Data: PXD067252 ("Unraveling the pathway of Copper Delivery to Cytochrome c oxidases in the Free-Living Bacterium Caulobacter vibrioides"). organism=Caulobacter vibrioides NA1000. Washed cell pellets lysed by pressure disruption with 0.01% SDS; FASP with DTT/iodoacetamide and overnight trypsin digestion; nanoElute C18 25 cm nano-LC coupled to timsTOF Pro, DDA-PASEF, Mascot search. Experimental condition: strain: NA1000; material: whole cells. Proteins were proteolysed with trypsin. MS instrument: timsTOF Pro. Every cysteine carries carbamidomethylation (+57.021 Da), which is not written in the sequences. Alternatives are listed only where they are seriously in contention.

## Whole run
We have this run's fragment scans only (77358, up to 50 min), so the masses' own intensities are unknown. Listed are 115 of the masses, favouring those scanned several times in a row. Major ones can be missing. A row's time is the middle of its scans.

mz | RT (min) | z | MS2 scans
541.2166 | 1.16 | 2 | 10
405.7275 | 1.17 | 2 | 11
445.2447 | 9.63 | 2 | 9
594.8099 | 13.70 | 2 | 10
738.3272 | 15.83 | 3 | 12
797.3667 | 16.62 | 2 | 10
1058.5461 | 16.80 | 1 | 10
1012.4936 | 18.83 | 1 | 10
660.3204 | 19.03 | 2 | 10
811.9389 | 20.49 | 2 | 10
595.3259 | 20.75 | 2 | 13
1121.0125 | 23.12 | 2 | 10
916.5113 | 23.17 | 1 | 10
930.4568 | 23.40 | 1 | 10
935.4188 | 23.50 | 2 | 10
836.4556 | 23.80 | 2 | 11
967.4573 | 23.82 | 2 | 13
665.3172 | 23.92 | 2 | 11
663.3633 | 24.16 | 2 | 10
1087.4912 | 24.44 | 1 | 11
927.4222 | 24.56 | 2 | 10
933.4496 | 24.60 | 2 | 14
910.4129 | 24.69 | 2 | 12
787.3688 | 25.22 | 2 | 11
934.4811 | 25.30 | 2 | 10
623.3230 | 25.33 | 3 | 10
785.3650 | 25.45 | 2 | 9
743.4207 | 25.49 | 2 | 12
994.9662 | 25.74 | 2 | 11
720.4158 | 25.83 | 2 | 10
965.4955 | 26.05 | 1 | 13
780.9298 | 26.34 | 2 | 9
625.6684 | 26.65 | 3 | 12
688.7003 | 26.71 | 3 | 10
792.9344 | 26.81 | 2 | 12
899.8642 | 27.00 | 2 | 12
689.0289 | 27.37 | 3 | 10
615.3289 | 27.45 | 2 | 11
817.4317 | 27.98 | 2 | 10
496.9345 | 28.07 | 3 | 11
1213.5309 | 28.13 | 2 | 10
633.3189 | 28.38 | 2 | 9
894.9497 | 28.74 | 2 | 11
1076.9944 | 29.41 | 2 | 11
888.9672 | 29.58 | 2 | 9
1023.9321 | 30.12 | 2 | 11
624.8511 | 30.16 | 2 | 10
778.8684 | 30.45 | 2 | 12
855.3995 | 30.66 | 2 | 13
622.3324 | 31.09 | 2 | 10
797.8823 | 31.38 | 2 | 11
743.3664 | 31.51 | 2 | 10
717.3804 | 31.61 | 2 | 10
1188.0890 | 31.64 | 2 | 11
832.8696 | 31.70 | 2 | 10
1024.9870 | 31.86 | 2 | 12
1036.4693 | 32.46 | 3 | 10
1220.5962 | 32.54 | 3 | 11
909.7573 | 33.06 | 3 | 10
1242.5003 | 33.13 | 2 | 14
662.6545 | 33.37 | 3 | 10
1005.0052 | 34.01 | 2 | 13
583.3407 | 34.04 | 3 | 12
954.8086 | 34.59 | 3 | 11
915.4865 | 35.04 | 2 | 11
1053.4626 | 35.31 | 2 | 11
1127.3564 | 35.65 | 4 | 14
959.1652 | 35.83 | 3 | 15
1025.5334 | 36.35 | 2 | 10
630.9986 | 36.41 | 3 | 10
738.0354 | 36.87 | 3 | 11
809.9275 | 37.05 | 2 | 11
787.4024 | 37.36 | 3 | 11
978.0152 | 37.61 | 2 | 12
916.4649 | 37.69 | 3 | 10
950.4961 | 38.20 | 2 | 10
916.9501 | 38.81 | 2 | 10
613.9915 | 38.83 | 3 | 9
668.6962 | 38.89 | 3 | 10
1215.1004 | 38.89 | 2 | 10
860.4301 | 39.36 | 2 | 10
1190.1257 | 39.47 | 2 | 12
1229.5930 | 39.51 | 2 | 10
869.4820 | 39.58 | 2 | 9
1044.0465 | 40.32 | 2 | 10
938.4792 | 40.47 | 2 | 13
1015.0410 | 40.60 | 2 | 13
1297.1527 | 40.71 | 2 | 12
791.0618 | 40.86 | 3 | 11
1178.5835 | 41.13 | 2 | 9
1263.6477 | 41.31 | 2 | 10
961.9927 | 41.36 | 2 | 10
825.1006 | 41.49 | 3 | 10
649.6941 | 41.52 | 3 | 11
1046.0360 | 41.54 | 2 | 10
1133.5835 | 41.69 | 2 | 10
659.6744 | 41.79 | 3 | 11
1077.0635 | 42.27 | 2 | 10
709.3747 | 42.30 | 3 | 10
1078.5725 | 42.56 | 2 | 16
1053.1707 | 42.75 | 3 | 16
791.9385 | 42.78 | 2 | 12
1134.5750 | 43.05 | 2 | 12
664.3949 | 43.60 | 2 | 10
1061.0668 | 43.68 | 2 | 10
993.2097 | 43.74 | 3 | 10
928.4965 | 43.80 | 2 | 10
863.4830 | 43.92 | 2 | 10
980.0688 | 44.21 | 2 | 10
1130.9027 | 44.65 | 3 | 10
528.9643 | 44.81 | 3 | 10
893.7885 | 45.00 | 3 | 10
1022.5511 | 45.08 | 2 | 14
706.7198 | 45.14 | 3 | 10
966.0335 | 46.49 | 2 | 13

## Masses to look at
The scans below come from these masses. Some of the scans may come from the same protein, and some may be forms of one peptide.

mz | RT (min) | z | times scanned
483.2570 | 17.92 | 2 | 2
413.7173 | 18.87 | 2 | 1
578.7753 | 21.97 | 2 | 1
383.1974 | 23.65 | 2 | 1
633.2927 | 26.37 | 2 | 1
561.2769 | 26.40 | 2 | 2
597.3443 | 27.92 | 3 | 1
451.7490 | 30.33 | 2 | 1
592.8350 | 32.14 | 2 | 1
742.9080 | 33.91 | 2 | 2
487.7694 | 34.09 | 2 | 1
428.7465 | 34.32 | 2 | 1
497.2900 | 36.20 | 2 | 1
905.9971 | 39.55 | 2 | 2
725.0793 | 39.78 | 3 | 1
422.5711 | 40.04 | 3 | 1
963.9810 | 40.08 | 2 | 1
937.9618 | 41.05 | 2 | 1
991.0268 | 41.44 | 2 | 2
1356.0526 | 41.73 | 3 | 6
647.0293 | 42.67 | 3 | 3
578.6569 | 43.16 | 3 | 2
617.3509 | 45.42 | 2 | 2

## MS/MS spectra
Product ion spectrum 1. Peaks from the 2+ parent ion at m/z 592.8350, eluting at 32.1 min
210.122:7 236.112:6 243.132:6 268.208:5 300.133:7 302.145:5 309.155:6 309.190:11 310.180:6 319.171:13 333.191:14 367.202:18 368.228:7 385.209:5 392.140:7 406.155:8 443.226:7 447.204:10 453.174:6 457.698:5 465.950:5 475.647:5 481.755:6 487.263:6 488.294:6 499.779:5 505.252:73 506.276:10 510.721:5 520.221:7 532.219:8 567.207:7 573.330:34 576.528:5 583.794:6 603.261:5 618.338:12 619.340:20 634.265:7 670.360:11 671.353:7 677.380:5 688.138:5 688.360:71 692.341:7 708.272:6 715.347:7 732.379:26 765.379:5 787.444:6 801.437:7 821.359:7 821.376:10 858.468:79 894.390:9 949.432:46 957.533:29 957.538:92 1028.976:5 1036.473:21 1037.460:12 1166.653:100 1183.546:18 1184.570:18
Peptide: QVVGIDTSPIR
Assignment confidence: 99%
Protein: Guanylate cyclase (CCNA_02786, A0A0H3CBG6)
Assignments:
210.122 7 b2-H2O
236.112 6 ?
243.132 6 ?
268.208 5 ?
300.133 7 ?
302.145 5 ?
309.155 6 ?
309.190 11 b3-H2O
310.180 6 b3-NH3
319.171 13 ?
333.191 14 ?
367.202 18 b4-NH3
368.228 7 y3-NH3
385.209 5 int VGID
392.140 7 ?
406.155 8 ?
443.226 7 ?
447.204 10 ?
453.174 6 ?
457.698 5 ?
465.950 5 ?
475.647 5 ?
481.755 6 ?
487.263 6 ?
488.294 6 ?
499.779 5 ?
505.252 73 ?
506.276 10 ?
510.721 5 ?
520.221 7 ?
532.219 8 ?
567.207 7 ?
573.330 34 y5
576.528 5 ?
583.794 6 ?
603.261 5 ?
618.338 12 ?
619.340 20 ?
634.265 7 ?
670.360 11 y6-H2O
671.353 7 ?
677.380 5 ?
688.138 5 ?
688.360 71 y6
692.341 7 ?
708.272 6 ?
715.347 7 ?
732.379 26 ?
765.379 5 ?
787.444 6 ?
801.437 7 y7
821.359 7 ?
821.376 10 ?
858.468 79 y8
894.390 9 ?
949.432 46 ?
957.533 29 ?
957.538 92 y9
1028.976 5 ?
1036.473 21 ?
1037.460 12 ?
1166.653 100 ?
1183.546 18 ?
1184.570 18 ?
Probable co-eluting peptide: FSGCNLWSGR, 2+, precursor 592.27. Ions: y3 319.17, y4 505.25, y5 618.34, y6 732.38, y8 949.43

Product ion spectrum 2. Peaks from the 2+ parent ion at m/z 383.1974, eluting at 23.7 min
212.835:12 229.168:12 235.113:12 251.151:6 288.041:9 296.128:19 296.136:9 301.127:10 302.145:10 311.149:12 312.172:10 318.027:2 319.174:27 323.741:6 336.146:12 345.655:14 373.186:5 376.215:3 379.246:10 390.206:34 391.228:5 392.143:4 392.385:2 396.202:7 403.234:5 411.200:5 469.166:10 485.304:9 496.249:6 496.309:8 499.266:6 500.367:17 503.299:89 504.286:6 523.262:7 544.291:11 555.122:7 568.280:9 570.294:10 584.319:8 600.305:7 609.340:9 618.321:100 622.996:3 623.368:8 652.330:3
Peptide: FDIASGR
Assignment confidence: 99%
Protein: Exodeoxyribonuclease 7 large subunit (xseA, B8GYM1)
Assignments:
212.835 12 ?
229.168 12 ?
235.113 12 ?
251.151 6 ?
288.041 9 ?
296.128 19 ?
296.136 9 ?
301.127 10 ?
302.145 10 y3-NH3
311.149 12 ?
312.172 10 ?
318.027 2 ?
319.174 27 y3
323.741 6 ?
336.146 12 ?
345.655 14 ?
373.186 5 y4-NH3
376.215 3 ?
379.246 10 ?
390.206 34 y4
391.228 5 ?
392.143 4 ?
392.385 2 ?
396.202 7 ?
403.234 5 ?
411.200 5 ?
469.166 10 ?
485.304 9 ?
496.249 6 ?
496.309 8 ?
499.266 6 ?
500.367 17 ?
503.299 89 y5
504.286 6 ?
523.262 7 ?
544.291 11 ?
555.122 7 ?
568.280 9 ?
570.294 10 ?
584.319 8 ?
600.305 7 y6-H2O
609.340 9 ?
618.321 100 y6
622.996 3 ?
623.368 8 ?
652.330 3 ?

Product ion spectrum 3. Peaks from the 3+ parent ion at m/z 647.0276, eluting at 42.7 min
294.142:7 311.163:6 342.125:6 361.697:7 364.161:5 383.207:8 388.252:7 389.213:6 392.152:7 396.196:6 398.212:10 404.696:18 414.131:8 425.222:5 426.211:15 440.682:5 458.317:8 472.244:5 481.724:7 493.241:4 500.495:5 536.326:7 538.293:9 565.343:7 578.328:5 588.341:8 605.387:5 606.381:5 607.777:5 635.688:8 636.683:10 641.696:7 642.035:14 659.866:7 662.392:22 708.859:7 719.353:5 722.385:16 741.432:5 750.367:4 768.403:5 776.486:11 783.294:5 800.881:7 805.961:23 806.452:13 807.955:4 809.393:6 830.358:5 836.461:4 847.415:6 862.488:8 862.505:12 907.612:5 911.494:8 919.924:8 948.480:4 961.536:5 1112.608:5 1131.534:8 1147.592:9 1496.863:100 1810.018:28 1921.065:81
Peptide: QSLNPERPLELGFALVR
Assignment confidence: 90%
Protein: Exodeoxyribonuclease 7 large subunit (xseA, B8GYM1)
Assignments:
294.142 7 ?
311.163 6 ?
342.125 6 ?
361.697 7 ?
364.161 5 ?
383.207 8 int PER
388.252 7 y7++
389.213 6 ?
392.152 7 ?
396.196 6 ?
398.212 10 ?
404.696 18 b7-NH3++
414.131 8 ?
425.222 5 b4-H2O
426.211 15 ?
440.682 5 ?
458.317 8 y4
472.244 5 ?
481.724 7 ?
493.241 4 ?
500.495 5 ?
536.326 7 ?
538.293 9 ?
565.343 7 ?
578.328 5 ?
588.341 8 y5-NH3
605.387 5 y5
606.381 5 ?
607.777 5 ?
635.688 8 ?
636.683 10 ?
641.696 7 ?
642.035 14 ?
659.866 7 ?
662.392 22 y6
708.859 7 ?
719.353 5 ?
722.385 16 int PERPLE
741.432 5 ?
750.367 4 ?
768.403 5 b14-NH3++
776.486 11 ?
783.294 5 ?
800.881 7 ?
805.961 23 y14++
806.452 13 ?
807.955 4 ?
809.393 6 ?
830.358 5 ?
836.461 4 ?
847.415 6 ?
862.488 8 y15++
862.505 12 ?
907.612 5 ?
911.494 8 ?
919.924 8 ?
948.480 4 ?
961.536 5 ?
1112.608 5 ?
1131.534 8 ?
1147.592 9 b10-NH3
1496.863 100 y13
1810.018 28 ?
1921.065 81 ?

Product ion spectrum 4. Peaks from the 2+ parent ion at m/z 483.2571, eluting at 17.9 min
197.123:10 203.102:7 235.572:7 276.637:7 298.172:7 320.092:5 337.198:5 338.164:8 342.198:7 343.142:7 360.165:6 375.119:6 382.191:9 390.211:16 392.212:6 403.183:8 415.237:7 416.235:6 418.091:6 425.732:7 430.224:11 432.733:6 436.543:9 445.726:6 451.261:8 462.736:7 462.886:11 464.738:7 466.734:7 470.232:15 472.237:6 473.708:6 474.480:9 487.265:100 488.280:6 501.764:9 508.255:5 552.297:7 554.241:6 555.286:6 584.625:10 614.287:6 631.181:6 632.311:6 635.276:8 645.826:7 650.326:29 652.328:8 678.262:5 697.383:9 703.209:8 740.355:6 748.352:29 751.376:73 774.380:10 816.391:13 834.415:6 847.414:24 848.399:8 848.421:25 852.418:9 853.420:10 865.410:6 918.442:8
Peptide: ITTYPAGSR
Assignment confidence: 99%
Protein: Exodeoxyribonuclease 7 large subunit (xseA, B8GYM1)
Assignments:
197.123 10 ?
203.102 7 ?
235.572 7 ?
276.637 7 ?
298.172 7 b3-H2O
320.092 5 ?
337.198 5 ?
338.164 8 ?
342.198 7 ?
343.142 7 ?
360.165 6 ?
375.119 6 ?
382.191 9 ?
390.211 16 y4
392.212 6 ?
403.183 8 ?
415.237 7 ?
416.235 6 ?
418.091 6 ?
425.732 7 ?
430.224 11 ?
432.733 6 ?
436.543 9 ?
445.726 6 ?
451.261 8 ?
462.736 7 ?
462.886 11 ?
464.738 7 ?
466.734 7 ?
470.232 15 y5-NH3
472.237 6 ?
473.708 6 ?
474.480 9 ?
487.265 100 y5
488.280 6 ?
501.764 9 ?
508.255 5 ?
552.297 7 ?
554.241 6 ?
555.286 6 ?
584.625 10 ?
614.287 6 ?
631.181 6 ?
632.311 6 y6-H2O
635.276 8 ?
645.826 7 ?
650.326 29 y6
652.328 8 ?
678.262 5 ?
697.383 9 ?
703.209 8 ?
740.355 6 ?
748.352 29 ?
751.376 73 y7
774.380 10 ?
816.391 13 ?
834.415 6 y8-H2O
847.414 24 ?
848.399 8 ?
848.421 25 ?
852.418 9 y8
853.420 10 y8 M+1
865.410 6 ?
918.442 8 ?

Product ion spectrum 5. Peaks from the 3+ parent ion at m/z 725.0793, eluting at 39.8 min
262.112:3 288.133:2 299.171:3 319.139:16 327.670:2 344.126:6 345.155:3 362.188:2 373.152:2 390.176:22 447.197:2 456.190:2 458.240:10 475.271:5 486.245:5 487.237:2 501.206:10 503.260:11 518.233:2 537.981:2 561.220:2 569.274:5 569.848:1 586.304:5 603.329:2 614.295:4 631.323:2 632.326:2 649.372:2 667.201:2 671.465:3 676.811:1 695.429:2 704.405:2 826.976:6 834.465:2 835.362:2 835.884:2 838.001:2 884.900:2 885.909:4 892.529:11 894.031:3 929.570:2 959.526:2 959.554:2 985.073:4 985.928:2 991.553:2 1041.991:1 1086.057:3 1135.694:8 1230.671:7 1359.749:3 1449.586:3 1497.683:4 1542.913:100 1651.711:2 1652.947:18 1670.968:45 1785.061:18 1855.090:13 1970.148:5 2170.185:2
Peptide: GFNAIQPGGPVPRPDVLIVAR
Assignment confidence: 90%
Protein: Exodeoxyribonuclease 7 large subunit (xseA, B8GYM1)
Assignments:
262.112 3 ?
288.133 2 ?
299.171 3 int NAI
319.139 16 b3
327.670 2 ?
344.126 6 ?
345.155 3 ?
362.188 2 ?
373.152 2 b4-NH3
390.176 22 b4
447.197 2 ?
456.190 2 ?
458.240 10 ?
475.271 5 ?
486.245 5 ?
487.237 2 ?
501.206 10 ?
503.260 11 b5
518.233 2 ?
537.981 2 ?
561.220 2 ?
569.274 5 ?
569.848 1 ?
586.304 5 ?
603.329 2 a6
614.295 4 b6-NH3
631.323 2 b6
632.326 2 ?
649.372 2 ?
667.201 2 ?
671.465 3 ?
676.811 1 ?
695.429 2 ?
704.405 2 ?
826.976 6 y16-H2O++
834.465 2 ?
835.362 2 ?
835.884 2 ?
838.001 2 ?
884.900 2 ?
885.909 4 ?
892.529 11 y17++
894.031 3 ?
929.570 2 ?
959.526 2 ?
959.554 2 ?
985.073 4 y19++
985.928 2 ?
991.553 2 b20-NH3++
1041.991 1 ?
1086.057 3 ?
1135.694 8 y10
1230.671 7 ?
1359.749 3 ?
1449.586 3 ?
1497.683 4 ?
1542.913 100 y15
1651.711 2 ?
1652.947 18 y16-H2O
1670.968 45 y16
1785.061 18 ?
1855.090 13 y18
1970.148 5 ?
2170.185 2 ?

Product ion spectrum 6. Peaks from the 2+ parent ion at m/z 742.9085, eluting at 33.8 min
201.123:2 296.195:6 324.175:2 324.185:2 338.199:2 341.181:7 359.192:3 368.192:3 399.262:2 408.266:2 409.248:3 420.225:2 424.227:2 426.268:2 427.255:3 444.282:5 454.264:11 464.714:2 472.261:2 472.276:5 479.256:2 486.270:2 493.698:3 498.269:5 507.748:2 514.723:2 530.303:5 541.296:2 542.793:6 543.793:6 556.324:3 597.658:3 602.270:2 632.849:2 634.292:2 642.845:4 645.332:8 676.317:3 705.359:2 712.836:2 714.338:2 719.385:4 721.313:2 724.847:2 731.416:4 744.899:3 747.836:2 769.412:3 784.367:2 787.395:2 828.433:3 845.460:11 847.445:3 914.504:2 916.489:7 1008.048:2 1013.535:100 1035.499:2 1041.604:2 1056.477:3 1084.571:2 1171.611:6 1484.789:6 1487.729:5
Peptide: LSLSAPATVDQAGVR
Assignment confidence: 99%
Protein: Conserved transmembrane protein (CCNA_02679, A0A0H3CCQ7)
Assignments:
201.123 2 b2
296.195 6 b3-H2O
324.175 2 ?
324.185 2 ?
338.199 2 ?
341.181 7 int APAT
359.192 3 int SLSA
368.192 3 ?
399.262 2 ?
408.266 2 ?
409.248 3 ?
420.225 2 ?
424.227 2 ?
426.268 2 ?
427.255 3 ?
444.282 5 a5
454.264 11 b5-H2O
464.714 2 ?
472.261 2 ?
472.276 5 b5
479.256 2 ?
486.270 2 ?
493.698 3 ?
498.269 5 y10-H2O++
507.748 2 ?
514.723 2 ?
530.303 5 y5
541.296 2 ?
542.793 6 y11++
543.793 6 ?
556.324 3 ?
597.658 3 ?
602.270 2 ?
632.849 2 ?
634.292 2 ?
642.845 4 y13++
645.332 8 y6
676.317 3 ?
705.359 2 ?
712.836 2 ?
714.338 2 ?
719.385 4 ?
721.313 2 ?
724.847 2 ?
731.416 4 ?
744.899 3 ?
747.836 2 ?
769.412 3 ?
784.367 2 ?
787.395 2 ?
828.433 3 y8-NH3
845.460 11 y8
847.445 3 ?
914.504 2 ?
916.489 7 y9
1008.048 2 ?
1013.535 100 y10
1035.499 2 ?
1041.604 2 ?
1056.477 3 ?
1084.571 2 y11
1171.611 6 y12
1484.789 6 ?
1487.729 5 ?

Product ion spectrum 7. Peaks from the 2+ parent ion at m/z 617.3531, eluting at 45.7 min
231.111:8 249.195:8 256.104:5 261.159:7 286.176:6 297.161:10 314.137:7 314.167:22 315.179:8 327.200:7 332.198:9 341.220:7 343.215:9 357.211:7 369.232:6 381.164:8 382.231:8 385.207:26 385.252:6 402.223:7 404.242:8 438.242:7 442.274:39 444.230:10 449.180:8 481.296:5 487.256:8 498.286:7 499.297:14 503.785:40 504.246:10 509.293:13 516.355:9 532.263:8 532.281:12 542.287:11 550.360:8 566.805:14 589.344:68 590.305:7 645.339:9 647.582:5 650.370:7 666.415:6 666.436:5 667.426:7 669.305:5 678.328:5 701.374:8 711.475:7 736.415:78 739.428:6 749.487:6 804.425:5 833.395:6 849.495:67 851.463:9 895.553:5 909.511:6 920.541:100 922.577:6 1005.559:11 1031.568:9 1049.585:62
Peptide: ALEALFFGLPR
Assignment confidence: 99%
Protein: Short chain dehydrogenase (CCNA_02422, A0A0H3CAL7)
Assignments:
231.111 8 ?
249.195 8 ?
256.104 5 ?
261.159 7 int LF
286.176 6 a3
297.161 10 ?
314.137 7 ?
314.167 22 b3
315.179 8 ?
327.200 7 ?
332.198 9 int ALF
341.220 7 ?
343.215 9 ?
357.211 7 a4
369.232 6 ?
381.164 8 ?
382.231 8 ?
385.207 26 b4
385.252 6 y3
402.223 7 ?
404.242 8 ?
438.242 7 ?
442.274 39 y4
444.230 10 ?
449.180 8 ?
481.296 5 ?
487.256 8 ?
498.286 7 b5
499.297 14 ?
503.785 40 ?
504.246 10 ?
509.293 13 ?
516.355 9 ?
532.263 8 ?
532.281 12 ?
542.287 11 ?
550.360 8 ?
566.805 14 ?
589.344 68 y5
590.305 7 ?
645.339 9 ?
647.582 5 ?
650.370 7 ?
666.415 6 ?
666.436 5 ?
667.426 7 ?
669.305 5 ?
678.328 5 ?
701.374 8 ?
711.475 7 ?
736.415 78 y6
739.428 6 ?
749.487 6 ?
804.425 5 ?
833.395 6 ?
849.495 67 y7
851.463 9 ?
895.553 5 ?
909.511 6 ?
920.541 100 y8
922.577 6 ?
1005.559 11 ?
1031.568 9 y9-H2O
1049.585 62 y9

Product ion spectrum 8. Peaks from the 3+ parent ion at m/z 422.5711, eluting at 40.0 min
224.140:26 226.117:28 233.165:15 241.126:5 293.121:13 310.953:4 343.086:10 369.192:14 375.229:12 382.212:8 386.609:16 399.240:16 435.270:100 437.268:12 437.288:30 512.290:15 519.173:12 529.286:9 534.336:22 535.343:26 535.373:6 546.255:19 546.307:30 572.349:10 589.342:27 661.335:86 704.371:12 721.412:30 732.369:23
Peptide: RELFDAVFLR
Assignment confidence: 99%
Protein: TetR-family transcriptional regulator (CCNA_00337, A0A0H3C524)
Assignments:
224.140 26 ?
226.117 28 ?
233.165 15 ?
241.126 5 ?
293.121 13 ?
310.953 4 ?
343.086 10 ?
369.192 14 ?
375.229 12 ?
382.212 8 b3-NH3
386.609 16 ?
399.240 16 b3
435.270 100 y3
437.268 12 ?
437.288 30 ?
512.290 15 ?
519.173 12 ?
529.286 9 b4-NH3
534.336 22 y4
535.343 26 ?
535.373 6 ?
546.255 19 ?
546.307 30 b4
572.349 10 ?
589.342 27 ?
661.335 86 b5
704.371 12 a6
721.412 30 ?
732.369 23 b6

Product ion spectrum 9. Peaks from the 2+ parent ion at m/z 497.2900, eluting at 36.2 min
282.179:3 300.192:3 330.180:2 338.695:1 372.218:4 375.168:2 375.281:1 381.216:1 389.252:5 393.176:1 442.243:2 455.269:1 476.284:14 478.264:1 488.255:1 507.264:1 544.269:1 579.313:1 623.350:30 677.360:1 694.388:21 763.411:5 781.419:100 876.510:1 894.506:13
Peptide: VLSAFSLTR
Assignment confidence: 99%
Protein: Conserved transmembrane protein (CCNA_02679, A0A0H3CCQ7)
Assignments:
282.179 3 b3-H2O
300.192 3 b3
330.180 2 ?
338.695 1 y6-H2O++
372.218 4 y3-NH3
375.168 2 ?
375.281 1 ?
381.216 1 ?
389.252 5 y3
393.176 1 int SAFS
442.243 2 ?
455.269 1 ?
476.284 14 y4
478.264 1 ?
488.255 1 ?
507.264 1 ?
544.269 1 ?
579.313 1 ?
623.350 30 y5
677.360 1 y6-NH3
694.388 21 y6
763.411 5 y7-H2O
781.419 100 y7
876.510 1 ?
894.506 13 y8

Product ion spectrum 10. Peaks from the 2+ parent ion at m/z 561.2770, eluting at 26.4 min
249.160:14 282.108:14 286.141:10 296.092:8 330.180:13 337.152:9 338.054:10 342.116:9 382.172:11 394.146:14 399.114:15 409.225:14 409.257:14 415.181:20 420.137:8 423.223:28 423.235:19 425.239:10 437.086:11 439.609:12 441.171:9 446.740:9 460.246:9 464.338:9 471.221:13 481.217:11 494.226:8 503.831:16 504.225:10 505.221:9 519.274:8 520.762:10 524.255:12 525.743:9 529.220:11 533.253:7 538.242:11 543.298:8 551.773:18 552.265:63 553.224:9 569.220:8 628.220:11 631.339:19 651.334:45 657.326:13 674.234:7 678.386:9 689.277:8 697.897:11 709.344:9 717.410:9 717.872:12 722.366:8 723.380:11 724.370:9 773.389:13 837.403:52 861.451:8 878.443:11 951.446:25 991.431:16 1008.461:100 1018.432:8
Peptide: LGNDAVEFEK
Assignment confidence: 99%
Protein: Guanylate cyclase (CCNA_02786, A0A0H3CBG6)
Assignments:
249.160 14 ?
282.108 14 ?
286.141 10 int DAV
296.092 8 ?
330.180 13 ?
337.152 9 ?
338.054 10 ?
342.116 9 ?
382.172 11 b4-H2O
394.146 14 ?
399.114 15 ?
409.225 14 ?
409.257 14 ?
415.181 20 int DAVE
420.137 8 ?
423.223 28 y3
423.235 19 ?
425.239 10 ?
437.086 11 ?
439.609 12 ?
441.171 9 ?
446.740 9 ?
460.246 9 ?
464.338 9 ?
471.221 13 b5
481.217 11 ?
494.226 8 ?
503.831 16 ?
504.225 10 ?
505.221 9 ?
519.274 8 ?
520.762 10 ?
524.255 12 ?
525.743 9 ?
529.220 11 ?
533.253 7 ?
538.242 11 ?
543.298 8 ?
551.773 18 ?
552.265 63 y4
553.224 9 ?
569.220 8 ?
628.220 11 ?
631.339 19 ?
651.334 45 y5
657.326 13 ?
674.234 7 ?
678.386 9 ?
689.277 8 ?
697.897 11 ?
709.344 9 ?
717.410 9 ?
717.872 12 ?
722.366 8 y6
723.380 11 ?
724.370 9 ?
773.389 13 ?
837.403 52 y7
861.451 8 ?
878.443 11 ?
951.446 25 y8
991.431 16 y9-NH3
1008.461 100 y9
1018.432 8 ?

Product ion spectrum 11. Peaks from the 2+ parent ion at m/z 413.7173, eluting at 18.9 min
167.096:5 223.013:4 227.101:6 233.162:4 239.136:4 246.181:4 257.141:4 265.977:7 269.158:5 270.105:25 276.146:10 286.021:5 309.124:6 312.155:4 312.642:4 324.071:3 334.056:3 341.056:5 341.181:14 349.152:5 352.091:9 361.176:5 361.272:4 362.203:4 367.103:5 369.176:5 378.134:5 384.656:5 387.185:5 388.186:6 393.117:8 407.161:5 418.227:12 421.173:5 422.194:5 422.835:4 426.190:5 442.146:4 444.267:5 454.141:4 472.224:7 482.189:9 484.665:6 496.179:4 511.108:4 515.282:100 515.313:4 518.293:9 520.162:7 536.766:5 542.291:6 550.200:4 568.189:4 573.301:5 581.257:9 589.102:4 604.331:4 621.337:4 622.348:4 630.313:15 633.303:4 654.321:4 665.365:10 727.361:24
Peptide: VPDPGDVK
Assignment confidence: 99%
Protein: Guanylate cyclase (CCNA_02786, A0A0H3CBG6)
Assignments:
167.096 5 ?
223.013 4 ?
227.101 6 ?
233.162 4 ?
239.136 4 ?
246.181 4 y2
257.141 4 ?
265.977 7 ?
269.158 5 ?
270.105 25 ?
276.146 10 ?
286.021 5 ?
309.124 6 ?
312.155 4 b3
312.642 4 ?
324.071 3 ?
334.056 3 ?
341.056 5 ?
341.181 14 ?
349.152 5 ?
352.091 9 ?
361.176 5 ?
361.272 4 ?
362.203 4 ?
367.103 5 ?
369.176 5 int PGDV
378.134 5 ?
384.656 5 ?
387.185 5 ?
388.186 6 ?
393.117 8 ?
407.161 5 ?
418.227 12 y4
421.173 5 ?
422.194 5 ?
422.835 4 ?
426.190 5 ?
442.146 4 ?
444.267 5 ?
454.141 4 ?
472.224 7 ?
482.189 9 int PDPGD
484.665 6 ?
496.179 4 ?
511.108 4 ?
515.282 100 y5
515.313 4 ?
518.293 9 ?
520.162 7 ?
536.766 5 ?
542.291 6 ?
550.200 4 ?
568.189 4 ?
573.301 5 ?
581.257 9 b6
589.102 4 ?
604.331 4 ?
621.337 4 ?
622.348 4 ?
630.313 15 y6
633.303 4 ?
654.321 4 ?
665.365 10 ?
727.361 24 y7

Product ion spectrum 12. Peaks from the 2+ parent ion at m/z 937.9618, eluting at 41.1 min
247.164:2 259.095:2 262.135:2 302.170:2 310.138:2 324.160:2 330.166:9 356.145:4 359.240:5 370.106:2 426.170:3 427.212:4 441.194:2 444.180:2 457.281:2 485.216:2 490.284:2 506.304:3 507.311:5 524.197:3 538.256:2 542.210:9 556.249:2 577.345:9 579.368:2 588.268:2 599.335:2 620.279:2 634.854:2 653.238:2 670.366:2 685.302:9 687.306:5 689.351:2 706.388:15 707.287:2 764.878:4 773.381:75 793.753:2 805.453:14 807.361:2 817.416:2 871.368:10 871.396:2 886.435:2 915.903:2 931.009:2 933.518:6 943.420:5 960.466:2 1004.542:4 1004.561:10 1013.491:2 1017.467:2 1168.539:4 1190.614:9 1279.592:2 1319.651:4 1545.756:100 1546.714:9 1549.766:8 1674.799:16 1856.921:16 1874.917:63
Peptide: SLEPEEGEAQVEAFLAR
Assignment confidence: 99%
Protein: 16S rRNA m5C methyltransferase RsmB (rsmB, A0A0H3C582)
Assignments:
247.164 2 ?
259.095 2 ?
262.135 2 ?
302.170 2 a3
310.138 2 ?
324.160 2 ?
330.166 9 b3
356.145 4 int EPE
359.240 5 y3
370.106 2 ?
426.170 3 ?
427.212 4 b4
441.194 2 ?
444.180 2 ?
457.281 2 ?
485.216 2 ?
490.284 2 ?
506.304 3 y4
507.311 5 ?
524.197 3 ?
538.256 2 b5-H2O
542.210 9 int PEEGE
556.249 2 ?
577.345 9 y5
579.368 2 ?
588.268 2 ?
599.335 2 ?
620.279 2 ?
634.854 2 ?
653.238 2 ?
670.366 2 ?
685.302 9 b6
687.306 5 ?
689.351 2 y6-NH3
706.388 15 y6
707.287 2 ?
764.878 4 y14-NH3++
773.381 75 y14++
793.753 2 ?
805.453 14 y7
807.361 2 ?
817.416 2 ?
871.368 10 b8
871.396 2 ?
886.435 2 ?
915.903 2 ?
931.009 2 ?
933.518 6 y8
943.420 5 ?
960.466 2 ?
1004.542 4 ?
1004.561 10 y9
1013.491 2 ?
1017.467 2 ?
1168.539 4 ?
1190.614 9 y11
1279.592 2 ?
1319.651 4 y12
1545.756 100 y14
1546.714 9 ?
1549.766 8 ?
1674.799 16 y15
1856.921 16 ?
1874.917 63 parent

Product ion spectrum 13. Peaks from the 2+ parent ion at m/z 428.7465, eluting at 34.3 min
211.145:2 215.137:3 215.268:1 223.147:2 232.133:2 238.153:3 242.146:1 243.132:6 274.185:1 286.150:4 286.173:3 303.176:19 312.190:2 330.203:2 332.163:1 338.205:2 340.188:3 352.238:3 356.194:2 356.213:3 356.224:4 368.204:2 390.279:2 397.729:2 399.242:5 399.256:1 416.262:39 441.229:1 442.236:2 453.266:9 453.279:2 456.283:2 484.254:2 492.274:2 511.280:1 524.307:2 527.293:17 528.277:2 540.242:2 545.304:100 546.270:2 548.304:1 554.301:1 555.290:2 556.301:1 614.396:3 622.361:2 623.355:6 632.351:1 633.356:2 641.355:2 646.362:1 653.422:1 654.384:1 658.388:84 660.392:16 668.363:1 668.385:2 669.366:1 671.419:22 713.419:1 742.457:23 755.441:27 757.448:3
Peptide: LTPEALGR
Assignment confidence: 55%
Protein: Exodeoxyribonuclease 7 large subunit (xseA, B8GYM1), if the peptide is right
Assignments:
211.145 2 ?
215.137 3 b2
215.268 1 ?
223.147 2 ?
232.133 2 ?
238.153 3 ?
242.146 1 ?
243.132 6 ?
274.185 1 ?
286.150 4 ?
286.173 3 ?
303.176 19 ?
312.190 2 b3
330.203 2 ?
332.163 1 ?
338.205 2 ?
340.188 3 ?
352.238 3 ?
356.194 2 ?
356.213 3 ?
356.224 4 ?
368.204 2 ?
390.279 2 ?
397.729 2 ?
399.242 5 y4-NH3
399.256 1 ?
416.262 39 y4
441.229 1 b4
442.236 2 ?
453.266 9 ?
453.279 2 ?
456.283 2 ?
484.254 2 ?
492.274 2 ?
511.280 1 ?
524.307 2 ?
527.293 17 y5-H2O
528.277 2 y5-NH3
540.242 2 ?
545.304 100 y5
546.270 2 ?
548.304 1 ?
554.301 1 ?
555.290 2 ?
556.301 1 ?
614.396 3 ?
622.361 2 ?
623.355 6 ?
632.351 1 ?
633.356 2 ?
641.355 2 ?
646.362 1 ?
653.422 1 ?
654.384 1 ?
658.388 84 ?
660.392 16 ?
668.363 1 ?
668.385 2 ?
669.366 1 ?
671.419 22 ?
713.419 1 ?
742.457 23 ?
755.441 27 ?
757.448 3 ?

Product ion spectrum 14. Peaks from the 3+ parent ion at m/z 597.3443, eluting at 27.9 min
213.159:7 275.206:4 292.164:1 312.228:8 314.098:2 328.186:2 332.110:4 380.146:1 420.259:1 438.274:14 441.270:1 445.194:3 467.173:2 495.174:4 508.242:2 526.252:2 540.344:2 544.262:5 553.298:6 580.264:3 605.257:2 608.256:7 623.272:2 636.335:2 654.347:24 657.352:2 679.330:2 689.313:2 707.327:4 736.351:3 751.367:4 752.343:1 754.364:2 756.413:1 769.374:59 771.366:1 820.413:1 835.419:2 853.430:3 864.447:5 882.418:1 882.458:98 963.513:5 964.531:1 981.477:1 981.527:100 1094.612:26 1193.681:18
Peptide: no peptide assigned
A peptide near this m/z would explain some peaks: VLVLDTDYKK, 2+, precursor 597.34. Ions: b2 213.16, y2 275.21, b3 312.23, y3 438.27, y4 553.30, y5 654.35, b7 756.41, y6 769.37, y7 882.46, y8 981.53, y9 1094.61

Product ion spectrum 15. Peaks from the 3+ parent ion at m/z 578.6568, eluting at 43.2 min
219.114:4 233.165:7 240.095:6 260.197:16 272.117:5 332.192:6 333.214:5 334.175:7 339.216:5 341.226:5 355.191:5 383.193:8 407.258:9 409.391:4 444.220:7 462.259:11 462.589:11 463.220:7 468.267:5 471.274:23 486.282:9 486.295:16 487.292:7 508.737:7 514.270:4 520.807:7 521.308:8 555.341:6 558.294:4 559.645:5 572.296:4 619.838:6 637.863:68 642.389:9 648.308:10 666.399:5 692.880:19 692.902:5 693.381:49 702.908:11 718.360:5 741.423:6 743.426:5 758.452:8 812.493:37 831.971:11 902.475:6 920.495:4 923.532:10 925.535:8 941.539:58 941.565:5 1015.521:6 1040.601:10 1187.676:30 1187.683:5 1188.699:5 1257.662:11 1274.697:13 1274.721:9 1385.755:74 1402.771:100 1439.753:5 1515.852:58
Peptide: AFIQSFVEGLRPELK
Assignment confidence: 99%
Protein: Short chain dehydrogenase (CCNA_02422, A0A0H3CAL7)
Assignments:
219.114 4 b2
233.165 7 ?
240.095 6 ?
260.197 16 y2
272.117 5 ?
332.192 6 b3
333.214 5 ?
334.175 7 int SFV
339.216 5 ?
341.226 5 ?
355.191 5 ?
383.193 8 ?
407.258 9 ?
409.391 4 ?
444.220 7 ?
462.259 11 ?
462.589 11 ?
463.220 7 int SFVE
468.267 5 ?
471.274 23 y8++
486.282 9 ?
486.295 16 y4
487.292 7 ?
508.737 7 ?
514.270 4 ?
520.807 7 y9++
521.308 8 y9++ M+1
555.341 6 ?
558.294 4 ?
559.645 5 ?
572.296 4 ?
619.838 6 ?
637.863 68 y11++
642.389 9 y5
648.308 10 ?
666.399 5 ?
692.880 19 y12-H2O++
692.902 5 ?
693.381 49 y12-NH3++
702.908 11 ?
718.360 5 ?
741.423 6 ?
743.426 5 ?
758.452 8 ?
812.493 37 y7
831.971 11 y14++
902.475 6 ?
920.495 4 ?
923.532 10 y8-H2O
925.535 8 ?
941.539 58 y8
941.565 5 ?
1015.521 6 ?
1040.601 10 y9
1187.676 30 y10
1187.683 5 ?
1188.699 5 ?
1257.662 11 y11-NH3
1274.697 13 ?
1274.721 9 y11
1385.755 74 y12-NH3
1402.771 100 y12
1439.753 5 ?
1515.852 58 y13

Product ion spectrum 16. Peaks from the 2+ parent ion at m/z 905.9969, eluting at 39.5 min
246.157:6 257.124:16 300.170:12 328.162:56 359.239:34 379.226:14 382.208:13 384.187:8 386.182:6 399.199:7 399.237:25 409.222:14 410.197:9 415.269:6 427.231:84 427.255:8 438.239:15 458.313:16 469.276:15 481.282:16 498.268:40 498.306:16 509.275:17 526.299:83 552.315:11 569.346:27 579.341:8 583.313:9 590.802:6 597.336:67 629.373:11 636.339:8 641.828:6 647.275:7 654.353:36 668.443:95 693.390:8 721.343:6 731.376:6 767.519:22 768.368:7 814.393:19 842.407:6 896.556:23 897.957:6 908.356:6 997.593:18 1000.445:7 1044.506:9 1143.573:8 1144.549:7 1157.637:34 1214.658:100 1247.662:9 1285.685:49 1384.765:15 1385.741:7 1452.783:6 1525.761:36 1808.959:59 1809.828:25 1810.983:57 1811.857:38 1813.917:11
Peptide: GAQAVVAGCTEVPLVLAR
Assignment confidence: 99%
Protein: Aspartate racemase (CCNA_02113, A0A0H3C877)
Assignments:
246.157 6 y2
257.124 16 b3
300.170 12 ?
328.162 56 b4
359.239 34 y3
379.226 14 ?
382.208 13 ?
384.187 8 ?
386.182 6 ?
399.199 7 ?
399.237 25 a5
409.222 14 b5-H2O
410.197 9 b5-NH3
415.269 6 ?
427.231 84 b5
427.255 8 ?
438.239 15 ?
458.313 16 y4
469.276 15 ?
481.282 16 ?
498.268 40 ?
498.306 16 a6
509.275 17 b6-NH3
526.299 83 b6
552.315 11 ?
569.346 27 ?
579.341 8 ?
583.313 9 ?
590.802 6 ?
597.336 67 b7
629.373 11 ?
636.339 8 b8-H2O
641.828 6 ?
647.275 7 ?
654.353 36 b8
668.443 95 y6
693.390 8 ?
721.343 6 ?
731.376 6 ?
767.519 22 y7
768.368 7 ?
814.393 19 b9
842.407 6 ?
896.556 23 y8
897.957 6 ?
908.356 6 ?
997.593 18 y9
1000.445 7 ?
1044.506 9 ?
1143.573 8 ?
1144.549 7 ?
1157.637 34 y10
1214.658 100 y11
1247.662 9 ?
1285.685 49 y12
1384.765 15 y13
1385.741 7 ?
1452.783 6 ?
1525.761 36 ?
1808.959 59 ?
1809.828 25 ?
1810.983 57 parent
1811.857 38 ?
1813.917 11 ?

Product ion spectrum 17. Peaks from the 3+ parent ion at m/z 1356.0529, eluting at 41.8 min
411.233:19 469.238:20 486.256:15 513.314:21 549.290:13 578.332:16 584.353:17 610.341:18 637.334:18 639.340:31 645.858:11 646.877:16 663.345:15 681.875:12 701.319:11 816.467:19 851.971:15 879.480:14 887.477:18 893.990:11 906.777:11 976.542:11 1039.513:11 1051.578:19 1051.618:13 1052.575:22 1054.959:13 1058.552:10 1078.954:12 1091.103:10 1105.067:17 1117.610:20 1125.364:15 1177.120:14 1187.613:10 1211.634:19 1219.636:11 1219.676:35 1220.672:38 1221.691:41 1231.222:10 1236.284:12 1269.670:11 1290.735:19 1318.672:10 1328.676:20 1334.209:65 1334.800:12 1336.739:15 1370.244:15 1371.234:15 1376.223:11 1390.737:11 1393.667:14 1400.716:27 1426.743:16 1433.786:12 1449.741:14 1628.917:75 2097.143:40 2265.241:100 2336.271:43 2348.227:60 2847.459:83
Peptide: unknown

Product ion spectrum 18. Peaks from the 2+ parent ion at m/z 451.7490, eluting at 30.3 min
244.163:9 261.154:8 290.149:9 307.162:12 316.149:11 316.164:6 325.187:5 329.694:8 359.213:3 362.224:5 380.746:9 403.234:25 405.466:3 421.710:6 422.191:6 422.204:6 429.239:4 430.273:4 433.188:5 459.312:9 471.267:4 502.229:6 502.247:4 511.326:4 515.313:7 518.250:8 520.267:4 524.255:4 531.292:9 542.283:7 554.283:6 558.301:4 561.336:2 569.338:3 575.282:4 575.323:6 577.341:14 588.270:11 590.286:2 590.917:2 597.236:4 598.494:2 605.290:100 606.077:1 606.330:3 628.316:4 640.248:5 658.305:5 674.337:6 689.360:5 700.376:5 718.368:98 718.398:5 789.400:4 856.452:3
Peptide: ALISDLDR
Assignment confidence: 99%
Protein: Exodeoxyribonuclease 7 large subunit (xseA, B8GYM1)
Assignments:
244.163 9 ?
261.154 8 ?
290.149 9 y2
307.162 12 ?
316.149 11 int ISD
316.164 6 ?
325.187 5 ?
329.694 8 ?
359.213 3 ?
362.224 5 ?
380.746 9 ?
403.234 25 y3
405.466 3 ?
421.710 6 ?
422.191 6 ?
422.204 6 ?
429.239 4 int LISD
430.273 4 ?
433.188 5 ?
459.312 9 ?
471.267 4 ?
502.229 6 ?
502.247 4 ?
511.326 4 ?
515.313 7 ?
518.250 8 y4
520.267 4 ?
524.255 4 ?
531.292 9 ?
542.283 7 ?
554.283 6 ?
558.301 4 ?
561.336 2 ?
569.338 3 ?
575.282 4 ?
575.323 6 ?
577.341 14 ?
588.270 11 y5-NH3
590.286 2 ?
590.917 2 ?
597.236 4 ?
598.494 2 ?
605.290 100 y5
606.077 1 ?
606.330 3 ?
628.316 4 ?
640.248 5 ?
658.305 5 ?
674.337 6 ?
689.360 5 ?
700.376 5 y6-H2O
718.368 98 y6
718.398 5 ?
789.400 4 ?
856.452 3 ?

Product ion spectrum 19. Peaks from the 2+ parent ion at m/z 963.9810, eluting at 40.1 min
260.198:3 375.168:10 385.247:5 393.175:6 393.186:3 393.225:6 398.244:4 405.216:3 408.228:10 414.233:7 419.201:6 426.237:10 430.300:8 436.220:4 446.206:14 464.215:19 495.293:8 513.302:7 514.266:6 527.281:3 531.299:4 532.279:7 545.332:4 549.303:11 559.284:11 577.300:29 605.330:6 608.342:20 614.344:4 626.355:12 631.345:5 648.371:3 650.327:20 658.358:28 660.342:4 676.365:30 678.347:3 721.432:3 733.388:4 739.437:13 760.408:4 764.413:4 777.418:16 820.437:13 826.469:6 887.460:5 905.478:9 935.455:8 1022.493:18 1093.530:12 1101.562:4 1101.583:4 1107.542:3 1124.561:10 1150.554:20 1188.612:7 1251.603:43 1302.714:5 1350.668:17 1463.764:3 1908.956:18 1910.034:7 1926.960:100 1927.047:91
Peptide: YGATALVTGASDGIGEAFAR
Assignment confidence: 99%
Protein: Short chain dehydrogenase (CCNA_02422, A0A0H3CAL7)
Assignments:
260.198 3 ?
375.168 10 b4-H2O
385.247 5 int TALV
393.175 6 b4
393.186 3 ?
393.225 6 y3
398.244 4 ?
405.216 3 ?
408.228 10 ?
414.233 7 ?
419.201 6 ?
426.237 10 ?
430.300 8 ?
436.220 4 a5
446.206 14 b5-H2O
464.215 19 b5
495.293 8 ?
513.302 7 ?
514.266 6 ?
527.281 3 ?
531.299 4 ?
532.279 7 ?
545.332 4 ?
549.303 11 a6
559.284 11 b6-H2O
577.300 29 b6
605.330 6 ?
608.342 20 ?
614.344 4 ?
626.355 12 ?
631.345 5 ?
648.371 3 a7
650.327 20 y6
658.358 28 b7-H2O
660.342 4 ?
676.365 30 b7
678.347 3 ?
721.432 3 ?
733.388 4 ?
739.437 13 ?
760.408 4 ?
764.413 4 ?
777.418 16 b8
820.437 13 y8
826.469 6 ?
887.460 5 b10-H2O
905.478 9 b10
935.455 8 y9
1022.493 18 y10
1093.530 12 y11
1101.562 4 ?
1101.583 4 ?
1107.542 3 b12
1124.561 10 ?
1150.554 20 y12
1188.612 7 ?
1251.603 43 y13
1302.714 5 ?
1350.668 17 y14
1463.764 3 y15
1908.956 18 ?
1910.034 7 ?
1926.960 100 parent
1927.047 91 ?
Probable co-eluting peptide: APASVTVISGQEIEDGLIK, 2+, precursor 964.02. Ions: y2 260.20, b5 426.24, y4 430.30, b6 527.28, y5 545.33, b7 626.36, b8 739.44, b9 826.47, y10 1101.58, y11 1188.61

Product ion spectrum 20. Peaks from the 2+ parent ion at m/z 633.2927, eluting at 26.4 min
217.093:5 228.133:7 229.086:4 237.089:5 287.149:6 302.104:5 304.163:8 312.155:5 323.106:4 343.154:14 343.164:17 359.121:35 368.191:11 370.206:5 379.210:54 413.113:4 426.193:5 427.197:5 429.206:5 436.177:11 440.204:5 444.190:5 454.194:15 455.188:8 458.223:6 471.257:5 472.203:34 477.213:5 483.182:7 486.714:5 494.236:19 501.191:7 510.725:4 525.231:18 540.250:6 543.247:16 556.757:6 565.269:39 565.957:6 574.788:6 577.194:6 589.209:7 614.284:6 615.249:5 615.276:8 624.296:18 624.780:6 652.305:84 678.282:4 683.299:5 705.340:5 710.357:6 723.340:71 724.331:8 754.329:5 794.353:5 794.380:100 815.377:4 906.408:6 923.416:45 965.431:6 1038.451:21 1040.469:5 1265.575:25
Peptide: GGLDEAASAN(deam)GFR
Assignment confidence: 99%
Protein: 16S rRNA m5C methyltransferase RsmB (rsmB, A0A0H3C582)
Assignments:
217.093 5 ?
228.133 7 b3
229.086 4 ?
237.089 5 ?
287.149 6 ?
302.104 5 ?
304.163 8 ?
312.155 5 ?
323.106 4 ?
343.154 14 ?
343.164 17 b4
359.121 35 ?
368.191 11 ?
370.206 5 ?
379.210 54 y3
413.113 4 ?
426.193 5 ?
427.197 5 ?
429.206 5 ?
436.177 11 ?
440.204 5 ?
444.190 5 ?
454.194 15 b5-H2O
455.188 8 ?
458.223 6 ?
471.257 5 ?
472.203 34 b5
477.213 5 y4-NH3
483.182 7 ?
486.714 5 ?
494.236 19 y4
501.191 7 ?
510.725 4 y10-H2O++
525.231 18 b6-H2O
540.250 6 ?
543.247 16 b6
556.757 6 ?
565.269 39 y5
565.957 6 ?
574.788 6 ?
577.194 6 ?
589.209 7 ?
614.284 6 b7
615.249 5 ?
615.276 8 ?
624.296 18 parent-H2O++
624.780 6 parent-NH3++
652.305 84 y6
678.282 4 ?
683.299 5 b8-H2O
705.340 5 y7-H2O
710.357 6 ?
723.340 71 y7
724.331 8 ?
754.329 5 b9-H2O
794.353 5 ?
794.380 100 y8
815.377 4 ?
906.408 6 y9-NH3
923.416 45 y9
965.431 6 ?
1038.451 21 y10
1040.469 5 ?
1265.575 25 parent

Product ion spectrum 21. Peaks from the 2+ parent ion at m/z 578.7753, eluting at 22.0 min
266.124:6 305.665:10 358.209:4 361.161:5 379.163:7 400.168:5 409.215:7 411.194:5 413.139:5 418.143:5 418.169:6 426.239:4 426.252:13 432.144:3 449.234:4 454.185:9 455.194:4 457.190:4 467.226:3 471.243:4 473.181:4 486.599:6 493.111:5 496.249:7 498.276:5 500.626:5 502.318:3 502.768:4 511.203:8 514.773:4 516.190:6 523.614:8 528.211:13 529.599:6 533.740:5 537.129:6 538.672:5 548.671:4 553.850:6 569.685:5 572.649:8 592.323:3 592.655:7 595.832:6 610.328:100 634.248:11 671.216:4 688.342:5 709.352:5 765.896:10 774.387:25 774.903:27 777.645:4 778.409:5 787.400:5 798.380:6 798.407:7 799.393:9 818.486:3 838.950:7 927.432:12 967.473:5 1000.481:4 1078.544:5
Peptide: GTAEGMPSPPGR
Assignment confidence: 90%
Protein: Short chain dehydrogenase (CCNA_02422, A0A0H3CAL7)
Assignments:
266.124 6 ?
305.665 10 y6++
358.209 4 ?
361.161 5 ?
379.163 7 ?
400.168 5 ?
409.215 7 y4-NH3
411.194 5 ?
413.139 5 ?
418.143 5 ?
418.169 6 ?
426.239 4 ?
426.252 13 y4
432.144 3 ?
449.234 4 ?
454.185 9 ?
455.194 4 ?
457.190 4 ?
467.226 3 ?
471.243 4 ?
473.181 4 ?
486.599 6 ?
493.111 5 ?
496.249 7 y5-NH3
498.276 5 ?
500.626 5 ?
502.318 3 ?
502.768 4 ?
511.203 8 ?
514.773 4 ?
516.190 6 ?
523.614 8 ?
528.211 13 ?
529.599 6 ?
533.740 5 ?
537.129 6 ?
538.672 5 ?
548.671 4 ?
553.850 6 ?
569.685 5 ?
572.649 8 ?
592.323 3 y6-H2O
592.655 7 ?
595.832 6 ?
610.328 100 y6
634.248 11 ?
671.216 4 ?
688.342 5 ?
709.352 5 ?
765.896 10 ?
774.387 25 ?
774.903 27 ?
777.645 4 ?
778.409 5 ?
787.400 5 ?
798.380 6 y8
798.407 7 ?
799.393 9 ?
818.486 3 ?
838.950 7 ?
927.432 12 y9
967.473 5 ?
1000.481 4 ?
1078.544 5 ?

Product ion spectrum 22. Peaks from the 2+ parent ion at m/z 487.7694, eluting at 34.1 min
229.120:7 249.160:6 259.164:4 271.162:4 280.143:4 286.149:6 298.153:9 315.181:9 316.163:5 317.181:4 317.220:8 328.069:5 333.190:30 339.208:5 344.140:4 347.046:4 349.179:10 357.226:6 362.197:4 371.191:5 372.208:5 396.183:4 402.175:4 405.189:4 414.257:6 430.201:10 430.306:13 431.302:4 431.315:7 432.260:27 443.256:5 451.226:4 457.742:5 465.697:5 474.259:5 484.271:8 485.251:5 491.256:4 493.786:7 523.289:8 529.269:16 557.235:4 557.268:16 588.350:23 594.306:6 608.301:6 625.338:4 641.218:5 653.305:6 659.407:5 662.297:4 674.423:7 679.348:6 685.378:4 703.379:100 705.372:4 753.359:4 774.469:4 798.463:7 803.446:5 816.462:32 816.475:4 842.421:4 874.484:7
Peptide: SAIDGVVWK
Assignment confidence: 99%
Protein: Exodeoxyribonuclease 7 large subunit (xseA, B8GYM1)
Assignments:
229.120 7 int ID
249.160 6 ?
259.164 4 ?
271.162 4 ?
280.143 4 ?
286.149 6 ?
298.153 9 ?
315.181 9 y2-H2O
316.163 5 y2-NH3
317.181 4 ?
317.220 8 ?
328.069 5 ?
333.190 30 y2
339.208 5 ?
344.140 4 ?
347.046 4 ?
349.179 10 ?
357.226 6 ?
362.197 4 ?
371.191 5 int DGVV
372.208 5 ?
396.183 4 ?
402.175 4 ?
405.189 4 ?
414.257 6 ?
430.201 10 ?
430.306 13 ?
431.302 4 ?
431.315 7 ?
432.260 27 y3
443.256 5 ?
451.226 4 ?
457.742 5 ?
465.697 5 ?
474.259 5 ?
484.271 8 ?
485.251 5 ?
491.256 4 ?
493.786 7 ?
523.289 8 ?
529.269 16 ?
557.235 4 ?
557.268 16 ?
588.350 23 y5
594.306 6 ?
608.301 6 ?
625.338 4 ?
641.218 5 ?
653.305 6 ?
659.407 5 ?
662.297 4 ?
674.423 7 ?
679.348 6 ?
685.378 4 ?
703.379 100 y6
705.372 4 ?
753.359 4 ?
774.469 4 ?
798.463 7 ?
803.446 5 ?
816.462 32 y7
816.475 4 ?
842.421 4 ?
874.484 7 ?

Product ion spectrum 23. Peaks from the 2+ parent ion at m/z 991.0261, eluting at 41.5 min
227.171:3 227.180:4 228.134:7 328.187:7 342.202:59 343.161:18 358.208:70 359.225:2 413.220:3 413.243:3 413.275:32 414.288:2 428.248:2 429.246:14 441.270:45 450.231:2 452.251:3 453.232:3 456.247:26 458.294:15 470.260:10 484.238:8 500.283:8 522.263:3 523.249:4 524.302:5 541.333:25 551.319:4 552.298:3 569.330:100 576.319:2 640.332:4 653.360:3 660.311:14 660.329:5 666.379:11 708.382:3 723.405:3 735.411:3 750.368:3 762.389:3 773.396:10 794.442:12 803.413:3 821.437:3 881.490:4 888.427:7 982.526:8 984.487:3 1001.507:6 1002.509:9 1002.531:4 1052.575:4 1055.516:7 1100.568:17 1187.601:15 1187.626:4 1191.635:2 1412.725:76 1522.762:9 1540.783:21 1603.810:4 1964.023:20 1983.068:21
Peptide: LLDVQPGASVLDLCAAPGGK
Assignment confidence: 99%
Protein: 16S rRNA m5C methyltransferase RsmB (rsmB, A0A0H3C582)
Assignments:
227.171 3 ?
227.180 4 b2
228.134 7 int VQ
328.187 7 int LDV
342.202 59 b3
343.161 18 int DVQ
358.208 70 y4
359.225 2 ?
413.220 3 ?
413.243 3 ?
413.275 32 a4
414.288 2 ?
428.248 2 ?
429.246 14 y5
441.270 45 b4
450.231 2 ?
452.251 3 ?
453.232 3 ?
456.247 26 int LDVQ
458.294 15 ?
470.260 10 ?
484.238 8 ?
500.283 8 y6
522.263 3 ?
523.249 4 ?
524.302 5 ?
541.333 25 a5
551.319 4 b5-H2O
552.298 3 b5-NH3
569.330 100 b5
576.319 2 ?
640.332 4 ?
653.360 3 ?
660.311 14 y7
660.329 5 ?
666.379 11 b6
708.382 3 ?
723.405 3 b7
735.411 3 ?
750.368 3 ?
762.389 3 y16-NH3++
773.396 10 y8
794.442 12 b8
803.413 3 ?
821.437 3 ?
881.490 4 ?
888.427 7 y9
982.526 8 parent-NH3++
984.487 3 y10-NH3
1001.507 6 y10
1002.509 9 ?
1002.531 4 ?
1052.575 4 ?
1055.516 7 ?
1100.568 17 y11
1187.601 15 y12
1187.626 4 ?
1191.635 2 b12-NH3
1412.725 76 y15
1522.762 9 y16-H2O
1540.783 21 y16
1603.810 4 ?
1964.023 20 ?
1983.068 21 ?

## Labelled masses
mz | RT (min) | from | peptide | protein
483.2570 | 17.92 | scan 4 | ITTYPAGSR | xseA
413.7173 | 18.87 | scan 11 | VPDPGDVK | Guanylate cyclase (A0A0H3CBG6)
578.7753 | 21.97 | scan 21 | GTAEGMPSPPGR | Short chain dehydrogenase (A0A0H3CAL7)
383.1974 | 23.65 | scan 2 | FDIASGR | xseA
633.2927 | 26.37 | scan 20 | GGLDEAASAN(deam)GFR | rsmB
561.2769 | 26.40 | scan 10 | LGNDAVEFEK | Guanylate cyclase (A0A0H3CBG6)
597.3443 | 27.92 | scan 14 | unknown | -
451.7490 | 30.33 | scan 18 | ALISDLDR | xseA
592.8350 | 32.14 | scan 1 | QVVGIDTSPIR | Guanylate cyclase (A0A0H3CBG6)
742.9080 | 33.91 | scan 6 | LSLSAPATVDQAGVR | Conserved transmembrane protein (A0A0H3CCQ7)
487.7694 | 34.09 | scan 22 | SAIDGVVWK | xseA
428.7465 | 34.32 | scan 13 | LTPEALGR (uncertain) | xseA, if the peptide is right
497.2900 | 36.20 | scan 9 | VLSAFSLTR | Conserved transmembrane protein (A0A0H3CCQ7)
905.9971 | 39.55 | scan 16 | GAQAVVAGCTEVPLVLAR | Aspartate racemase (A0A0H3C877)
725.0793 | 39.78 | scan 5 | GFNAIQPGGPVPRPDVLIVAR | xseA
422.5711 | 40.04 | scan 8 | RELFDAVFLR | TetR-family transcriptional regulator (A0A0H3C524)
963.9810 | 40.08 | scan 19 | YGATALVTGASDGIGEAFAR | Short chain dehydrogenase (A0A0H3CAL7)
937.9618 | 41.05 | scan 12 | SLEPEEGEAQVEAFLAR | rsmB
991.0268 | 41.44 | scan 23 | LLDVQPGASVLDLCAAPGGK | rsmB
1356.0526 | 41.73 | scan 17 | unknown | -
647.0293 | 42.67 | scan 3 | QSLNPERPLELGFALVR | xseA
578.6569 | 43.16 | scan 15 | AFIQSFVEGLRPELK | Short chain dehydrogenase (A0A0H3CAL7)
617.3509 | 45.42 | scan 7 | ALEALFFGLPR | Short chain dehydrogenase (A0A0H3CAL7)

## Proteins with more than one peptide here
- Scans 1, 10 and 11: 3 peptides of Guanylate cyclase (CCNA_02786, A0A0H3CBG6). These scans cover residues 27-44 and 142-152 of its 233 residues.
- Scans 2, 3, 4, 5, 18 and 22: 6 peptides of Exodeoxyribonuclease 7 large subunit (xseA, B8GYM1). These scans cover residues 60-68, 90-98, 194-214, 281-288, 326-332 and 425-441 of its 505 residues. Scan 13 may belong here too.
- Scans 6 and 9: 2 peptides of Conserved transmembrane protein (CCNA_02679, A0A0H3CCQ7). These scans cover residues 163-186 of its 250 residues.
- Scans 7, 15, 19 and 21: 4 peptides of Short chain dehydrogenase (CCNA_02422, A0A0H3CAL7). These scans cover residues 12-31, 166-180, 237-247 and 264-275 of its 275 residues.
- Scans 12, 20 and 23: 3 peptides of 16S rRNA m5C methyltransferase RsmB (rsmB, A0A0H3C582). These scans cover residues 27-39, 231-250 and 361-377 of its 429 residues.